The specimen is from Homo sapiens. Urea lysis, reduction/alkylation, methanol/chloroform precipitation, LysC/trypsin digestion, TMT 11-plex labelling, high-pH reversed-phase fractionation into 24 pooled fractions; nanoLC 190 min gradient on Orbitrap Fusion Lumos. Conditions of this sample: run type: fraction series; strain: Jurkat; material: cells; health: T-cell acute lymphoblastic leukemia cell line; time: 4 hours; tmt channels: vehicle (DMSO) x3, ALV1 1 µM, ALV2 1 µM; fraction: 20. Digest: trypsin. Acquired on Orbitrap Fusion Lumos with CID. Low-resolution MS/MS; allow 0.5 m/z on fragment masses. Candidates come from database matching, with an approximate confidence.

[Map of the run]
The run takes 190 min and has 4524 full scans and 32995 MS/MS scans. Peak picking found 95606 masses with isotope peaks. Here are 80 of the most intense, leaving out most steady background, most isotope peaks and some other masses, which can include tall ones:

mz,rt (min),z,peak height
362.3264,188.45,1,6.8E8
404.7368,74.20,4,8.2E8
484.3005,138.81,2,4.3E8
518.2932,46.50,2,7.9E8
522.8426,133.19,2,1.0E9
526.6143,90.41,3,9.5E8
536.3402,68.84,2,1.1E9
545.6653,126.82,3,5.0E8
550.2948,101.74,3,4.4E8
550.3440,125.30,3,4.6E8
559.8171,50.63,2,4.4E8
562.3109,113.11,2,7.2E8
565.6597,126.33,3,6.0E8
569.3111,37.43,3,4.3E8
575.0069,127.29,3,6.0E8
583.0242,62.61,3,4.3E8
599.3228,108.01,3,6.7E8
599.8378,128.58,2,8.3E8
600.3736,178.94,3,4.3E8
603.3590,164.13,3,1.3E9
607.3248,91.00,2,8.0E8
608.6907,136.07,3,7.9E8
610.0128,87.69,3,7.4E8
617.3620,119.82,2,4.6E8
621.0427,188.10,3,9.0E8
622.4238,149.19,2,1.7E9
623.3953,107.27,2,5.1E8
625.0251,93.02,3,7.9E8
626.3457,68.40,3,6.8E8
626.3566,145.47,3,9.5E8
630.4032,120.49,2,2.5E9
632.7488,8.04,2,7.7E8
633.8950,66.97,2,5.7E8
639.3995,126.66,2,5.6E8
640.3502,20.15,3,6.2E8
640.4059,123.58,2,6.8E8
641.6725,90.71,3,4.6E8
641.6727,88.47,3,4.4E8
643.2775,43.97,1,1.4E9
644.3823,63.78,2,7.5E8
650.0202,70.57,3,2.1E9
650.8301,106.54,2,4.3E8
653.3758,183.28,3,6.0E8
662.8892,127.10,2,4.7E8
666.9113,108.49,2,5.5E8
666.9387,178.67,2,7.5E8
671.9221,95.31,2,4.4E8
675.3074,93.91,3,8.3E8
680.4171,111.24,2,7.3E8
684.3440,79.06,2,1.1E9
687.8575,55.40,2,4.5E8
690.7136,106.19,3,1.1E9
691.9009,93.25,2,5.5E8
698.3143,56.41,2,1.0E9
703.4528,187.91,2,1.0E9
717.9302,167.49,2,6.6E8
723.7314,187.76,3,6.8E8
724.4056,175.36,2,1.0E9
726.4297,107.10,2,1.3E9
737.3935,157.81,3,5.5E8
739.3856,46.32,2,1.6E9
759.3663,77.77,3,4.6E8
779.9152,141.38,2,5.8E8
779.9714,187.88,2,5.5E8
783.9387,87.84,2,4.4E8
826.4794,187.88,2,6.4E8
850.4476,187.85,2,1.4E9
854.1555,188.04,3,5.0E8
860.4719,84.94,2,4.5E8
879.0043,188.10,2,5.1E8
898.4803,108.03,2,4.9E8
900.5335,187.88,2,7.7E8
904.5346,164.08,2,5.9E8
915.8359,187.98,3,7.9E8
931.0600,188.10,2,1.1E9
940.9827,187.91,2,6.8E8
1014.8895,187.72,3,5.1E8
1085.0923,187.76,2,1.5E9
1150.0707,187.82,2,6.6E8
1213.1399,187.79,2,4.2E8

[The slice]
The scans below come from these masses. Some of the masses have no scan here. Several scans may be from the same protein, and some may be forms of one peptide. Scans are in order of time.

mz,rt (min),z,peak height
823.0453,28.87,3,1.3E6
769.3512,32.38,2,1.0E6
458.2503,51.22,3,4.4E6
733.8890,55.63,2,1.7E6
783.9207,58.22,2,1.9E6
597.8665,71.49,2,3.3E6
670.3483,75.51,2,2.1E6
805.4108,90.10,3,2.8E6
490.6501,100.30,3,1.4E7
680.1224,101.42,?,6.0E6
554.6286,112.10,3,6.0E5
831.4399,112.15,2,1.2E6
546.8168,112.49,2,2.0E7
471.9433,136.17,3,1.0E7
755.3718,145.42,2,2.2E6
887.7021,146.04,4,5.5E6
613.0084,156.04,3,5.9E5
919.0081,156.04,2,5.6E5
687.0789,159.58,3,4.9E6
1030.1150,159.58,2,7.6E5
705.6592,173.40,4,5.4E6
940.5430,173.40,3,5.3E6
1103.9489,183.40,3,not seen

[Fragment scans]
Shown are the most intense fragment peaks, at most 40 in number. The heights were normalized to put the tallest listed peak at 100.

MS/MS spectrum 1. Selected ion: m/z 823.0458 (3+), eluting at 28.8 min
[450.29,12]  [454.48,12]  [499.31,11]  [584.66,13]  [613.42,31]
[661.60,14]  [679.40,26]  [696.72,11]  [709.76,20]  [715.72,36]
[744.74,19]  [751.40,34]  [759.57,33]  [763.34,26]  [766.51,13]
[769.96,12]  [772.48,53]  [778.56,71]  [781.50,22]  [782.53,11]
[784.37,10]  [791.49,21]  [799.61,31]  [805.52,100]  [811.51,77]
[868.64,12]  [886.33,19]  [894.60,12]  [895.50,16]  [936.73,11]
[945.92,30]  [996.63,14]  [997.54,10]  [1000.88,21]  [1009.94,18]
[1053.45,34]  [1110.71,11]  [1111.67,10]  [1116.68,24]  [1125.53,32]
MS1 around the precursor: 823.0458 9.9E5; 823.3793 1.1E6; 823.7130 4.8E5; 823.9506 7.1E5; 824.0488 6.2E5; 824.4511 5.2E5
Fragment annotation: 450.29 = y5, 679.40 = y7, 894.60 = y9, 613.42 = b4, 781.50 = b6, 868.64 = b7, 996.63 = b9, 1110.71 = b10, 945.92 = b18^2, 1009.94 = b19^2, 1053.45 = b20^2, 778.56 = b15-H2O^2, 936.73 = b18-H2O^2, 782.53 = b6+i, 997.54 = b9+i
Plausible peptides:
1. (+229.16)-APNTPASGANGDGSM(+15.99)SQTQSGSTV (90%)
Source protein: Protease 1 (P15636, Achromobacter lyticus), a common contaminant

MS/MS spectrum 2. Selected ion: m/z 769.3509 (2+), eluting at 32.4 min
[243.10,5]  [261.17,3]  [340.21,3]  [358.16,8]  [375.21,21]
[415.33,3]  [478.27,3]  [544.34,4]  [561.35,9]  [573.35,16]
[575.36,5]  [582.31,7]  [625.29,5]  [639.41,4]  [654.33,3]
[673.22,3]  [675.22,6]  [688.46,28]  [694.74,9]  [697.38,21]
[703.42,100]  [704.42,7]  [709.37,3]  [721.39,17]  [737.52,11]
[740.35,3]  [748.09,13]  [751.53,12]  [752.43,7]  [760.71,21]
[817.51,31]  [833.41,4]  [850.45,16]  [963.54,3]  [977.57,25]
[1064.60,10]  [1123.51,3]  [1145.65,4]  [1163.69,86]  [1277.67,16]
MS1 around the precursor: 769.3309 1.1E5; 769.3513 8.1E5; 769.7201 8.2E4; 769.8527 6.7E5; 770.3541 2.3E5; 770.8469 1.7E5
Fragment annotation: 261.17 = y2, 375.21 = y3, 561.35 = y5, 721.39 = y6, 850.45 = y7, 963.54 = y8, 1123.51 = y9, 415.33 = b2, 575.36 = b3, 688.46 = b4, 817.51 = b5, 977.57 = b6, 1064.60 = b7, 1163.69 = b8, 1277.67 = b9, 243.10 = y2-H2O, 358.16 = y3-NH3, 544.34 = y5-NH3, 703.42 = y6-H2O, 833.41 = y7-NH3, 1145.65 = b8-H2O, 760.71 = parent-H2O^2
Plausible peptides:
1. (+229.16)-NAC(+57.02)IEC(+57.02)SVNQN (99%)
Source protein: Ataxin-10 (ATXN10, Q9UBB4)

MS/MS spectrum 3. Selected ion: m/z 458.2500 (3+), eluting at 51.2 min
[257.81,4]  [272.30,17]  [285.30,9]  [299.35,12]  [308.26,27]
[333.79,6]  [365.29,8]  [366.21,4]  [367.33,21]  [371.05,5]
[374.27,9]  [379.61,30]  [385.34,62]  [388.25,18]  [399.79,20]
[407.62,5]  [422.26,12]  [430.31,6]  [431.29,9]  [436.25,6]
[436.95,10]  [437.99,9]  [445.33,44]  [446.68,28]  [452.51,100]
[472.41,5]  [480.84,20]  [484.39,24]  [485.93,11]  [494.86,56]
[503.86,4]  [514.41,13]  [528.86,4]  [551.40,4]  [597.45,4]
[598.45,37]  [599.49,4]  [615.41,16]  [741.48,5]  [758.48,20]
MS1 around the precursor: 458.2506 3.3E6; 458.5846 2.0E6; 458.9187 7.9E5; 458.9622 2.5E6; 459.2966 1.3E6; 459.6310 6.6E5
Fragment annotation: 272.30 = y2, 385.34 = y3, 484.39 = y4, 598.45 = y5, 758.48 = y6, 379.61 = y6^2, 430.31 = y7^2, 503.86 = y8^2, 367.33 = b1, 514.41 = b2, 257.81 = b2^2, 615.41 = b3, 308.26 = b3^2, 388.25 = b4^2, 445.33 = b5^2, 494.86 = b6^2, 551.40 = b7^2, 741.48 = y6-NH3, 597.45 = b3-H2O, 436.25 = b5-H2O^2, 485.93 = b6-H2O^2, 452.51 = parent-H2O^3, 599.49 = y5+i
Plausible peptides:
1. (+229.16)-HFTC(+57.02)NVLPR (99%)
Source protein: 1,4-alpha-glucan-branching enzyme (GBE1, Q04446)

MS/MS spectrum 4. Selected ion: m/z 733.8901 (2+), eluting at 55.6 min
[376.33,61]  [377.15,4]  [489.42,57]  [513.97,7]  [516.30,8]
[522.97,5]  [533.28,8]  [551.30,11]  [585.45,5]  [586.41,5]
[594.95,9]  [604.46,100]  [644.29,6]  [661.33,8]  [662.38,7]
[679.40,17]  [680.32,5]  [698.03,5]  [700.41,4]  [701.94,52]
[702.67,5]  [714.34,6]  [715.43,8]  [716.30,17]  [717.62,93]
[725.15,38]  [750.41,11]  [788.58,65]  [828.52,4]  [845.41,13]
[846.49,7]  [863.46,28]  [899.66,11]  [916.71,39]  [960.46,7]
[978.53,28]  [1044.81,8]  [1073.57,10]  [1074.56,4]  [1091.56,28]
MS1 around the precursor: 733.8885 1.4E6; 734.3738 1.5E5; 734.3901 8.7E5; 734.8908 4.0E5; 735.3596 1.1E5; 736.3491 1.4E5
Fragment annotation: 376.33 = y1, 489.42 = y2, 604.46 = y3, 717.62 = y4, 788.58 = y5, 916.71 = y6, 1044.81 = y7, 522.97 = y7^2, 594.95 = y9^2, 551.30 = b5, 679.40 = b6, 750.41 = b7, 863.46 = b8, 978.53 = b9, 1091.56 = b10, 586.41 = y3-H2O, 899.66 = y6-NH3, 513.97 = y7-H2O^2, 533.28 = b5-H2O, 661.33 = b6-H2O, 845.41 = b8-H2O, 960.46 = b9-H2O, 1073.57 = b10-H2O, 725.15 = parent-H2O^2, 377.15 = y1+i, 680.32 = b6+i
Plausible peptides:
1. YDGSQQALDLK(+229.16) (99%)
Source protein: Nuclear RNA export factor 1 (NXF1, Q9UBU9)

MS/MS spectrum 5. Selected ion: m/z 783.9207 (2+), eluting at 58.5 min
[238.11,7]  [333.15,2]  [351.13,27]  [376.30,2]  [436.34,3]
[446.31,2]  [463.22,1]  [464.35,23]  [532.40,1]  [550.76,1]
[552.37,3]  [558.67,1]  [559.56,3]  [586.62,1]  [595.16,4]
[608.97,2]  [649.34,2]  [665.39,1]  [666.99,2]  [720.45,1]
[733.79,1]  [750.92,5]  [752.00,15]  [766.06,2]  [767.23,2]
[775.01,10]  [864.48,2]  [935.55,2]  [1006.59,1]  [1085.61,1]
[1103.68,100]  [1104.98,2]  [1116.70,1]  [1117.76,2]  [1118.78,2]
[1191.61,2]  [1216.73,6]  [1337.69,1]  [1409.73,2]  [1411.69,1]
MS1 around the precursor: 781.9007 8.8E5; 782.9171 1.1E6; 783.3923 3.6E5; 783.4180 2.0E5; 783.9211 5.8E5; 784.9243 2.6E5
Fragment annotation: 376.30 = y1, 935.55 = y6, 1103.68 = y8, 552.37 = y8^2, 464.35 = b2, 1191.61 = b9, 446.31 = b2-H2O, 436.34 = a2, 775.01 = parent-H2O^2
Plausible peptides:
1. (+229.16)-FSPATPSNC(+57.02)K(+229.16) (95%)
Source protein: Meiosis-specific with OB domain-containing protein (MEIOB, Q8N635)

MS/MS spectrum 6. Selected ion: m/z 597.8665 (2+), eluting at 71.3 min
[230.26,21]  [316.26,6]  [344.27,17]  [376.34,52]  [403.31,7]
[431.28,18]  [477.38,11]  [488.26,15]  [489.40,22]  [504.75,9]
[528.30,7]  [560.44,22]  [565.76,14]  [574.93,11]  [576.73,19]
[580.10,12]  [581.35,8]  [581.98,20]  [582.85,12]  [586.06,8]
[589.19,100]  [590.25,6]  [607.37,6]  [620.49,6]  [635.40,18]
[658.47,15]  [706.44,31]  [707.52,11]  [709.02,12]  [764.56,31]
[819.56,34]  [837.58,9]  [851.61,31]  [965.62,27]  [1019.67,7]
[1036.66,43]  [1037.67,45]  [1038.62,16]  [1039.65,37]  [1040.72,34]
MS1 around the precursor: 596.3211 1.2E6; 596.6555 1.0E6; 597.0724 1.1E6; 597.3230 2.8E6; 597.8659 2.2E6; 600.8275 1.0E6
Fragment annotation: 376.34 = y1, 489.40 = y2, 560.44 = y3, 707.52 = y4, 764.56 = y5, 851.61 = y6, 344.27 = b1, 431.28 = b2, 488.26 = b3, 635.40 = b4, 706.44 = b5, 819.56 = b6, 316.26 = a1, 403.31 = a2, 607.37 = a4, 589.19 = parent-H2O^2
Plausible peptides:
1. (+229.16)-NSGFALK(+229.16) (99%)
Source protein: Corepressor interacting with RBPJ 1 (CIR1, Q86X95) (or a close relative)

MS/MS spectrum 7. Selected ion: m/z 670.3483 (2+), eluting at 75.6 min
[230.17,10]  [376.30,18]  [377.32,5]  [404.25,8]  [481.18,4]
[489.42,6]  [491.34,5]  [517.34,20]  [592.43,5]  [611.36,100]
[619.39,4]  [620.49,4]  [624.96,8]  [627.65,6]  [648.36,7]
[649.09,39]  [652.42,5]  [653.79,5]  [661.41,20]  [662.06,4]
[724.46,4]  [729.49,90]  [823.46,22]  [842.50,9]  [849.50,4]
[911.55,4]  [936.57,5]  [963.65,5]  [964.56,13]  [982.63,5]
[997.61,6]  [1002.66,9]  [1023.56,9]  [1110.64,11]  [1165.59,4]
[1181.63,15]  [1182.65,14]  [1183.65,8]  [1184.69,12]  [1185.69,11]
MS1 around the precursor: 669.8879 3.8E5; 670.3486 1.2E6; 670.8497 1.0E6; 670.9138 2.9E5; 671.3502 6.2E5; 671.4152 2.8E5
Fragment annotation: nothing assigned
Plausible peptides: no peptide assigned

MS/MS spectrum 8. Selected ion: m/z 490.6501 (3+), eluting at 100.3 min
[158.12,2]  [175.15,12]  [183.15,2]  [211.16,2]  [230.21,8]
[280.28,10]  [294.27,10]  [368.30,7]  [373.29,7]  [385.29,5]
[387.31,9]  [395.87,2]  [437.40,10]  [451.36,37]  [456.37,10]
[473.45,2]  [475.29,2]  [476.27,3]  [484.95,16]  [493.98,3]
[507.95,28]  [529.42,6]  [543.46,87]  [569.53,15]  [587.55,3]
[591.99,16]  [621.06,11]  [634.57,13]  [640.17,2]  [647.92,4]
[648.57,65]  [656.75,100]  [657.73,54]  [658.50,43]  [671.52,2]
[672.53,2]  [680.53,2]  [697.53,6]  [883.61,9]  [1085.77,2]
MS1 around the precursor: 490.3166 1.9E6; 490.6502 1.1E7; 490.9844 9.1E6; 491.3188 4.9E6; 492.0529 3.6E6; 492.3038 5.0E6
Fragment annotation: 175.15 = y1, 385.29 = y3, 456.37 = y4, 569.53 = y5, 697.53 = y6, 883.61 = y7, 587.55 = b1, 294.27 = b1^2, 387.31 = b2^2, 451.36 = b3^2, 507.95 = b4^2, 1085.77 = b5, 543.46 = b5^2, 591.99 = b6^2, 648.57 = b7^2, 158.12 = y1-NH3, 368.30 = y3-NH3, 484.95 = parent-H2O^3
Plausible peptides:
1. (+229.16)-K(+229.16)WQLAPLR (99%)
Source protein: PHD finger protein 3 (PHF3, Q92576)

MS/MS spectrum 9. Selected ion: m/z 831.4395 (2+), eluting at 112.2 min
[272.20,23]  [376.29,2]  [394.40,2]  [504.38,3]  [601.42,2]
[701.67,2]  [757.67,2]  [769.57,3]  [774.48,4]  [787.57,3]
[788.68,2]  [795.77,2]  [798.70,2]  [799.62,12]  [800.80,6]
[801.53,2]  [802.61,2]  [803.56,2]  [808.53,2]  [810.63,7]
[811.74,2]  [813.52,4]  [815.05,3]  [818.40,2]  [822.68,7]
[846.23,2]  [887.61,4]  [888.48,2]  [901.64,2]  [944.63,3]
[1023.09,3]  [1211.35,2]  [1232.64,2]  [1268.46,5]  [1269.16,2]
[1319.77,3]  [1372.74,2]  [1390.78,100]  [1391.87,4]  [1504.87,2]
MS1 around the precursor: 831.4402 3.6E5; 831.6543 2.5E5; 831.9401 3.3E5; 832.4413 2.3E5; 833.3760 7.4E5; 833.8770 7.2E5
Fragment annotation: 272.20 = y2, 1319.77 = y13, 774.48 = b6, 887.61 = b7, 944.63 = b8, 1390.78 = b12, 1372.74 = b12-H2O, 822.68 = parent-H2O^2, 1391.87 = b12+i
Plausible peptides:
1. (+229.16)-ISGASELGPFSDPR (90%)
Source protein: Isoform 3 of Runt-related transcription factor 2 (RUNX2, Q13950-3)

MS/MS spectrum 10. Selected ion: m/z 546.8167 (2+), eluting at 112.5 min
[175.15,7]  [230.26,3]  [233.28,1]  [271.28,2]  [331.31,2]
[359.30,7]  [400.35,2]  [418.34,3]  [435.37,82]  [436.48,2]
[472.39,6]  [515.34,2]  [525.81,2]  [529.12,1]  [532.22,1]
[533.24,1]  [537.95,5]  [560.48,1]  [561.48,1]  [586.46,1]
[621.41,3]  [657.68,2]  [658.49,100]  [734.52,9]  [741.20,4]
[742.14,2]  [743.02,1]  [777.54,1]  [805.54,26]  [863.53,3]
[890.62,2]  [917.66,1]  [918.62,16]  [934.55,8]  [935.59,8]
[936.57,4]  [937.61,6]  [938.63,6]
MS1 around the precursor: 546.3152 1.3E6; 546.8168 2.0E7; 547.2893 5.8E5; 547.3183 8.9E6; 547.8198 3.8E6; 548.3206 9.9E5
Fragment annotation: 175.15 = y1, 435.37 = y3, 621.41 = y5, 734.52 = y6, 359.30 = b1, 472.39 = b2, 658.49 = b4, 805.54 = b5, 918.62 = b6, 418.34 = y3-NH3, 331.31 = a1, 537.95 = parent-H2O^2, 436.48 = y3+i
Plausible peptides:
1. (+229.16)-ELADFIR (98%)
Source protein: F-BAR domain only protein 1 (FCHO1, O14526)

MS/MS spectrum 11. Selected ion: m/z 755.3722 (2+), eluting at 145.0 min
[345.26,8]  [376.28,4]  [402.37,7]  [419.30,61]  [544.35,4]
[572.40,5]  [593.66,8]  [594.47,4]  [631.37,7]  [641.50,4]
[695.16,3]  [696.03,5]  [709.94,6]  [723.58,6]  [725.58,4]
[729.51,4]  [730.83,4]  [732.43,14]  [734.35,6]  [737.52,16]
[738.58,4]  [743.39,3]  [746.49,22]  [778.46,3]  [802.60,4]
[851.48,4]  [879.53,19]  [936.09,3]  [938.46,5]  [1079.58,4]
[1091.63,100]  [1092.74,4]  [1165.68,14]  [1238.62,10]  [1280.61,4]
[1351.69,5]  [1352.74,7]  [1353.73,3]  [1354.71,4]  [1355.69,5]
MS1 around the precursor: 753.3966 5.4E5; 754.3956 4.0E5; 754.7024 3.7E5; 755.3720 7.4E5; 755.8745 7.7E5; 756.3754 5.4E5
Fragment annotation: 419.30 = y3, 631.37 = y5, 778.46 = y6, 938.46 = y7, 1165.68 = y10, 345.26 = b1, 572.40 = b4, 732.43 = b5, 879.53 = b6, 1091.63 = b8, 1238.62 = b9, 544.35 = a4, 851.48 = a6, 746.49 = parent-H2O^2, 1092.74 = b8+i
Plausible peptides:
1. (+229.16)-DGGLC(+57.02)FPDFPR (99%)
Source protein: Hedgehog-interacting protein (HHIP, Q96QV1)

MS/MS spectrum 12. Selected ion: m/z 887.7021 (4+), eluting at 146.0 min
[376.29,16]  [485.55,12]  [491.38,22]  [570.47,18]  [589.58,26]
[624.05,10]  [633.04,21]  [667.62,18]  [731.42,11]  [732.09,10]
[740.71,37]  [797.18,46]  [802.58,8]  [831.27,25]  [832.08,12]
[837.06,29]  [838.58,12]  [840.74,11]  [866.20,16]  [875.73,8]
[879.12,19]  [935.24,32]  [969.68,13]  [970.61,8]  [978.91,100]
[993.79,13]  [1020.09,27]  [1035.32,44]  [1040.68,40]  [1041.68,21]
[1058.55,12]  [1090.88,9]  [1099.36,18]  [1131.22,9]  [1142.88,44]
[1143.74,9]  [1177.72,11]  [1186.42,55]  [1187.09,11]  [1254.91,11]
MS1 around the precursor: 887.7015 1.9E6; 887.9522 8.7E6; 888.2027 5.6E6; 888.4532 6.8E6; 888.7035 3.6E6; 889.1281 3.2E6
Fragment annotation: 376.29 = y1, 491.38 = y2, 802.58 = y5, 935.24 = y14^2, 978.91 = y15^2, 1035.32 = y16^2, 1099.36 = y17^2, 1142.88 = y18^2, 1186.42 = y19^2, 1254.91 = y20^2, 837.06 = y20^3, 993.79 = y25^3, 570.47 = b3, 838.58 = b6, 485.55 = b7^2, 1040.68 = b8, 1177.72 = b9, 589.58 = b9^2, 633.04 = b10^2, 740.71 = b12^2, 797.18 = b13^2, 840.74 = b14^2, 1020.09 = b26^3, 1058.55 = b27^3, 624.05 = y14^3 or b10-H2O^2, 667.62 = b4 or b11-H2O^2, 969.68 = b7 or y15-H2O^2, 1041.68 = b8+i
Plausible peptides:
1. (+229.16)-INIPGNMAHSSQLSSPGFC(+57.02)NTFRPVDDK(+229.16) (99%)
Source protein: PHD and RING finger domain-containing protein 1 (PHRF1, Q9P1Y6)

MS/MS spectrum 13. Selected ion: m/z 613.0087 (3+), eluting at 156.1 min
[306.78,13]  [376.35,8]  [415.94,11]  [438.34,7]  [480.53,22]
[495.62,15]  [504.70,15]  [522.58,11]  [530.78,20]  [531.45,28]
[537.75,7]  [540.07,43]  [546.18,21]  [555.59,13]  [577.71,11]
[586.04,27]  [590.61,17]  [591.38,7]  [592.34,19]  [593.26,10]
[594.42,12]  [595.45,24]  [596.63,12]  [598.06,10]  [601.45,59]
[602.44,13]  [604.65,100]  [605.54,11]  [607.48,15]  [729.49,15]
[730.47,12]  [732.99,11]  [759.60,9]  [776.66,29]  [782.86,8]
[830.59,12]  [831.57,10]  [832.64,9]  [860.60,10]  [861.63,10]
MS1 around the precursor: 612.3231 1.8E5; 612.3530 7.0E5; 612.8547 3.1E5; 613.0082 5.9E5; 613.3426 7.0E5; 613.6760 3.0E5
Fragment annotation: 306.78 = y6^2, 759.60 = y7, 860.60 = y8, 729.49 = b5, 830.59 = b6, 540.07 = b8^2, 594.42 = y6-H2O, 604.65 = b9-H2O^2
Plausible peptides:
1. (+229.16)-VTGELTM(+15.99)TFPAGIVR (90%)
Source protein: F-BAR domain only protein 1 (FCHO1, O14526)

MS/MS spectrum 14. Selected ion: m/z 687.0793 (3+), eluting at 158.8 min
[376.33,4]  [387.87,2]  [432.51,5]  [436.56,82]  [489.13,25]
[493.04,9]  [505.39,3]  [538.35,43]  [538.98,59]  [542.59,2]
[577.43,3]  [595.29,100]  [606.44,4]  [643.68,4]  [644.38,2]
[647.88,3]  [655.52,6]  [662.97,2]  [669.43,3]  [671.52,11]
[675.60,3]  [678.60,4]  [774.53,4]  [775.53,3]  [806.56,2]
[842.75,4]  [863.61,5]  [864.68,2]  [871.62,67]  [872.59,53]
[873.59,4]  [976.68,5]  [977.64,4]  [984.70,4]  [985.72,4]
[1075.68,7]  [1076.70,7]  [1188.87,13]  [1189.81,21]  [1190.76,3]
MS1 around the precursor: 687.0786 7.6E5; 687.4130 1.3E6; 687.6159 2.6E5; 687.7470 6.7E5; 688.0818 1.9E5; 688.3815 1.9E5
Fragment annotation: 376.33 = y1, 505.39 = y2, 606.44 = y3, 774.53 = y5, 387.87 = y5^2, 871.62 = y6, 436.56 = y6^2, 984.70 = y7, 493.04 = y7^2, 542.59 = y8^2, 577.43 = b3, 678.60 = b4, 806.56 = b5, 863.61 = b6, 976.68 = b7, 489.13 = b7^2, 1075.68 = b8, 538.35 = b8^2, 1188.87 = b9, 595.29 = b9^2, 643.68 = b10^2, 842.75 = b14^2, 864.68 = b6+i, 977.64 = b7+i
Plausible peptides:
1. (+229.16)-YLATQGIVIPPATEK(+229.16) (99%)
Source protein: Uncharacterized protein C3orf38 (C3orf38, Q5JPI3)

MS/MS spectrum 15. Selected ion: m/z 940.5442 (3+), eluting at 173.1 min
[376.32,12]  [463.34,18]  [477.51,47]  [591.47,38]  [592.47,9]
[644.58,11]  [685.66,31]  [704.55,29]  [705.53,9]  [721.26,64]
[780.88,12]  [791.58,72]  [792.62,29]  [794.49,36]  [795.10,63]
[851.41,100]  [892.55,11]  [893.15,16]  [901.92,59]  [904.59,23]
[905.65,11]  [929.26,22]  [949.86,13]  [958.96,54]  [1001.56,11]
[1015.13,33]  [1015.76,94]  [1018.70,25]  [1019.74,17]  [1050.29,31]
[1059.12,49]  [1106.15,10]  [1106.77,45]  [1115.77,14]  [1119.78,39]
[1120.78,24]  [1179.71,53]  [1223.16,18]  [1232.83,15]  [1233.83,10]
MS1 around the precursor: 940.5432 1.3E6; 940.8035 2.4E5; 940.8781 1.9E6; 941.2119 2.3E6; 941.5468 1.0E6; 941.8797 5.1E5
Fragment annotation: 376.32 = y1, 463.34 = y2, 591.47 = y3, 704.55 = y4, 791.58 = y5, 904.59 = y6, 1018.70 = y7, 1119.78 = y8, 1232.83 = y9, 644.58 = b2, 477.51 = b5^2, 685.66 = b9^2, 721.26 = b10^2, 794.49 = b11^2, 851.41 = b12^2, 901.92 = b13^2, 958.96 = b14^2, 1015.13 = b15^2, 1223.16 = b19^2, 892.55 = b13-H2O^2, 949.86 = b14-H2O^2, 1106.15 = b17-H2O^2, 592.47 = y3+i, 705.53 = y4+i, 792.62 = y5+i, 905.65 = y6+i, 1019.74 = y7+i, 1120.78 = y8+i, 1233.83 = y9+i
Plausible peptides:
1. (+229.16)-GK(+229.16)PPDVSTEAFLTNLSIQSK(+229.16) (99%)
Source protein: PHD finger protein 3 (PHF3, Q92576)

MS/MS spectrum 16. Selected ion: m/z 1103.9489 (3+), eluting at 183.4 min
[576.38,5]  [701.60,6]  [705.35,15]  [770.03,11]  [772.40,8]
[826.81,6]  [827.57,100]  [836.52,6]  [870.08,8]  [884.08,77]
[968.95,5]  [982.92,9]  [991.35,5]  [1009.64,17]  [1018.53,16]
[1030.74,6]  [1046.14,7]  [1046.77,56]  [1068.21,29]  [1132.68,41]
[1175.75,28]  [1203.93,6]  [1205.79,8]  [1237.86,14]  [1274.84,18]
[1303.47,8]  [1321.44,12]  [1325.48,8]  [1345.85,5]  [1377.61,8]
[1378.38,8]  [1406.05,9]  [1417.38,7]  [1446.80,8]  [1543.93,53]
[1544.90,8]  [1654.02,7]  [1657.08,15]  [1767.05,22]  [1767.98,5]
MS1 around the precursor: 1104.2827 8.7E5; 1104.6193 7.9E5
Fragment annotation: 576.38 = y3, 836.52 = y5, 1046.77 = y7, 1175.75 = y8, 1274.84 = y9, 1345.85 = y10, 1446.80 = y11, 1543.93 = y12, 772.40 = y12^2, 1657.08 = y13, 701.60 = b2, 770.03 = b9^2, 1654.02 = b10, 827.57 = b10^2, 1767.05 = b11, 884.08 = b11^2, 982.92 = b13^2, 1018.53 = b14^2, 1068.21 = b15^2, 1132.68 = b16^2, 1237.86 = b18^2, 1303.47 = b19^2, 1417.38 = b21^2, 1009.64 = b14-H2O^2, 705.35 = y4 or b8^2, 1544.90 = y12+i, 1767.98 = b11+i
Plausible peptides:
1. (+229.16)-NK(+229.16)PQQNLQEDLPTAVEPLMEVTK(+229.16) (99%)
Source protein: PHD finger protein 3 (PHF3, Q92576)

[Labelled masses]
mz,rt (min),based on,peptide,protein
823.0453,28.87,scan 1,(+229.16)-APNTPASGANGDGSM(+15.99)SQTQSGSTV,"Protease 1 (P15636) of Achromobacter lyticus, a contaminant"
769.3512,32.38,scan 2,(+229.16)-NAC(+57.02)IEC(+57.02)SVNQN,ATXN10
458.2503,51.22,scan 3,(+229.16)-HFTC(+57.02)NVLPR,GBE1
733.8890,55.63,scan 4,YDGSQQALDLK(+229.16),NXF1
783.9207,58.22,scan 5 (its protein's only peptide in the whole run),(+229.16)-FSPATPSNC(+57.02)K(+229.16),MEIOB (rests on one peptide)
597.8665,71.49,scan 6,(+229.16)-NSGFALK(+229.16),CIR1 (or a close relative)
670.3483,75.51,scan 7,not assigned,-
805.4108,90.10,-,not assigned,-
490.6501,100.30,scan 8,(+229.16)-K(+229.16)WQLAPLR,PHF3
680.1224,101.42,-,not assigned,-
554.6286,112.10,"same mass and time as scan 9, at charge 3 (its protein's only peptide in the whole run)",(+229.16)-ISGASELGPFSDPR,RUNX2 (rests on one peptide)
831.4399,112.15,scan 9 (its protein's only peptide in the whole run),(+229.16)-ISGASELGPFSDPR,RUNX2 (rests on one peptide)
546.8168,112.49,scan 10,(+229.16)-ELADFIR,FCHO1
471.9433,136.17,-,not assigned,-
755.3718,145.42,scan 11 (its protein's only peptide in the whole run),(+229.16)-DGGLC(+57.02)FPDFPR,HHIP (rests on one peptide)
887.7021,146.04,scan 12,(+229.16)-INIPGNMAHSSQLSSPGFC(+57.02)NTFRPVDDK(+229.16),PHRF1
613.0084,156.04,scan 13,(+229.16)-VTGELTM(+15.99)TFPAGIVR,FCHO1
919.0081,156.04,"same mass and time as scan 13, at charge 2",(+229.16)-VTGELTM(+15.99)TFPAGIVR,FCHO1
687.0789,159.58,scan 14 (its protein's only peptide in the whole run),(+229.16)-YLATQGIVIPPATEK(+229.16),C3orf38 (rests on one peptide)
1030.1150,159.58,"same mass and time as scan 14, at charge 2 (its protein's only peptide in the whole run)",(+229.16)-YLATQGIVIPPATEK(+229.16),C3orf38 (rests on one peptide)
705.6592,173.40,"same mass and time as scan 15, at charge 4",(+229.16)-GK(+229.16)PPDVSTEAFLTNLSIQSK(+229.16),PHF3
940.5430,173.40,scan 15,(+229.16)-GK(+229.16)PPDVSTEAFLTNLSIQSK(+229.16),PHF3
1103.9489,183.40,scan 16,(+229.16)-NK(+229.16)PQQNLQEDLPTAVEPLMEVTK(+229.16),PHF3

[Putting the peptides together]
- Scans 8, 15 and 16: 3 peptides of PHD finger protein 3 (PHF3, Q92576). These scans cover residues 850-857, 1411-1433 and 1562-1581 of its 2039 residues.
- Scans 10 and 13: 2 peptides of F-BAR domain only protein 1 (FCHO1, O14526). These scans cover residues 32-38 and 651-665 of its 889 residues.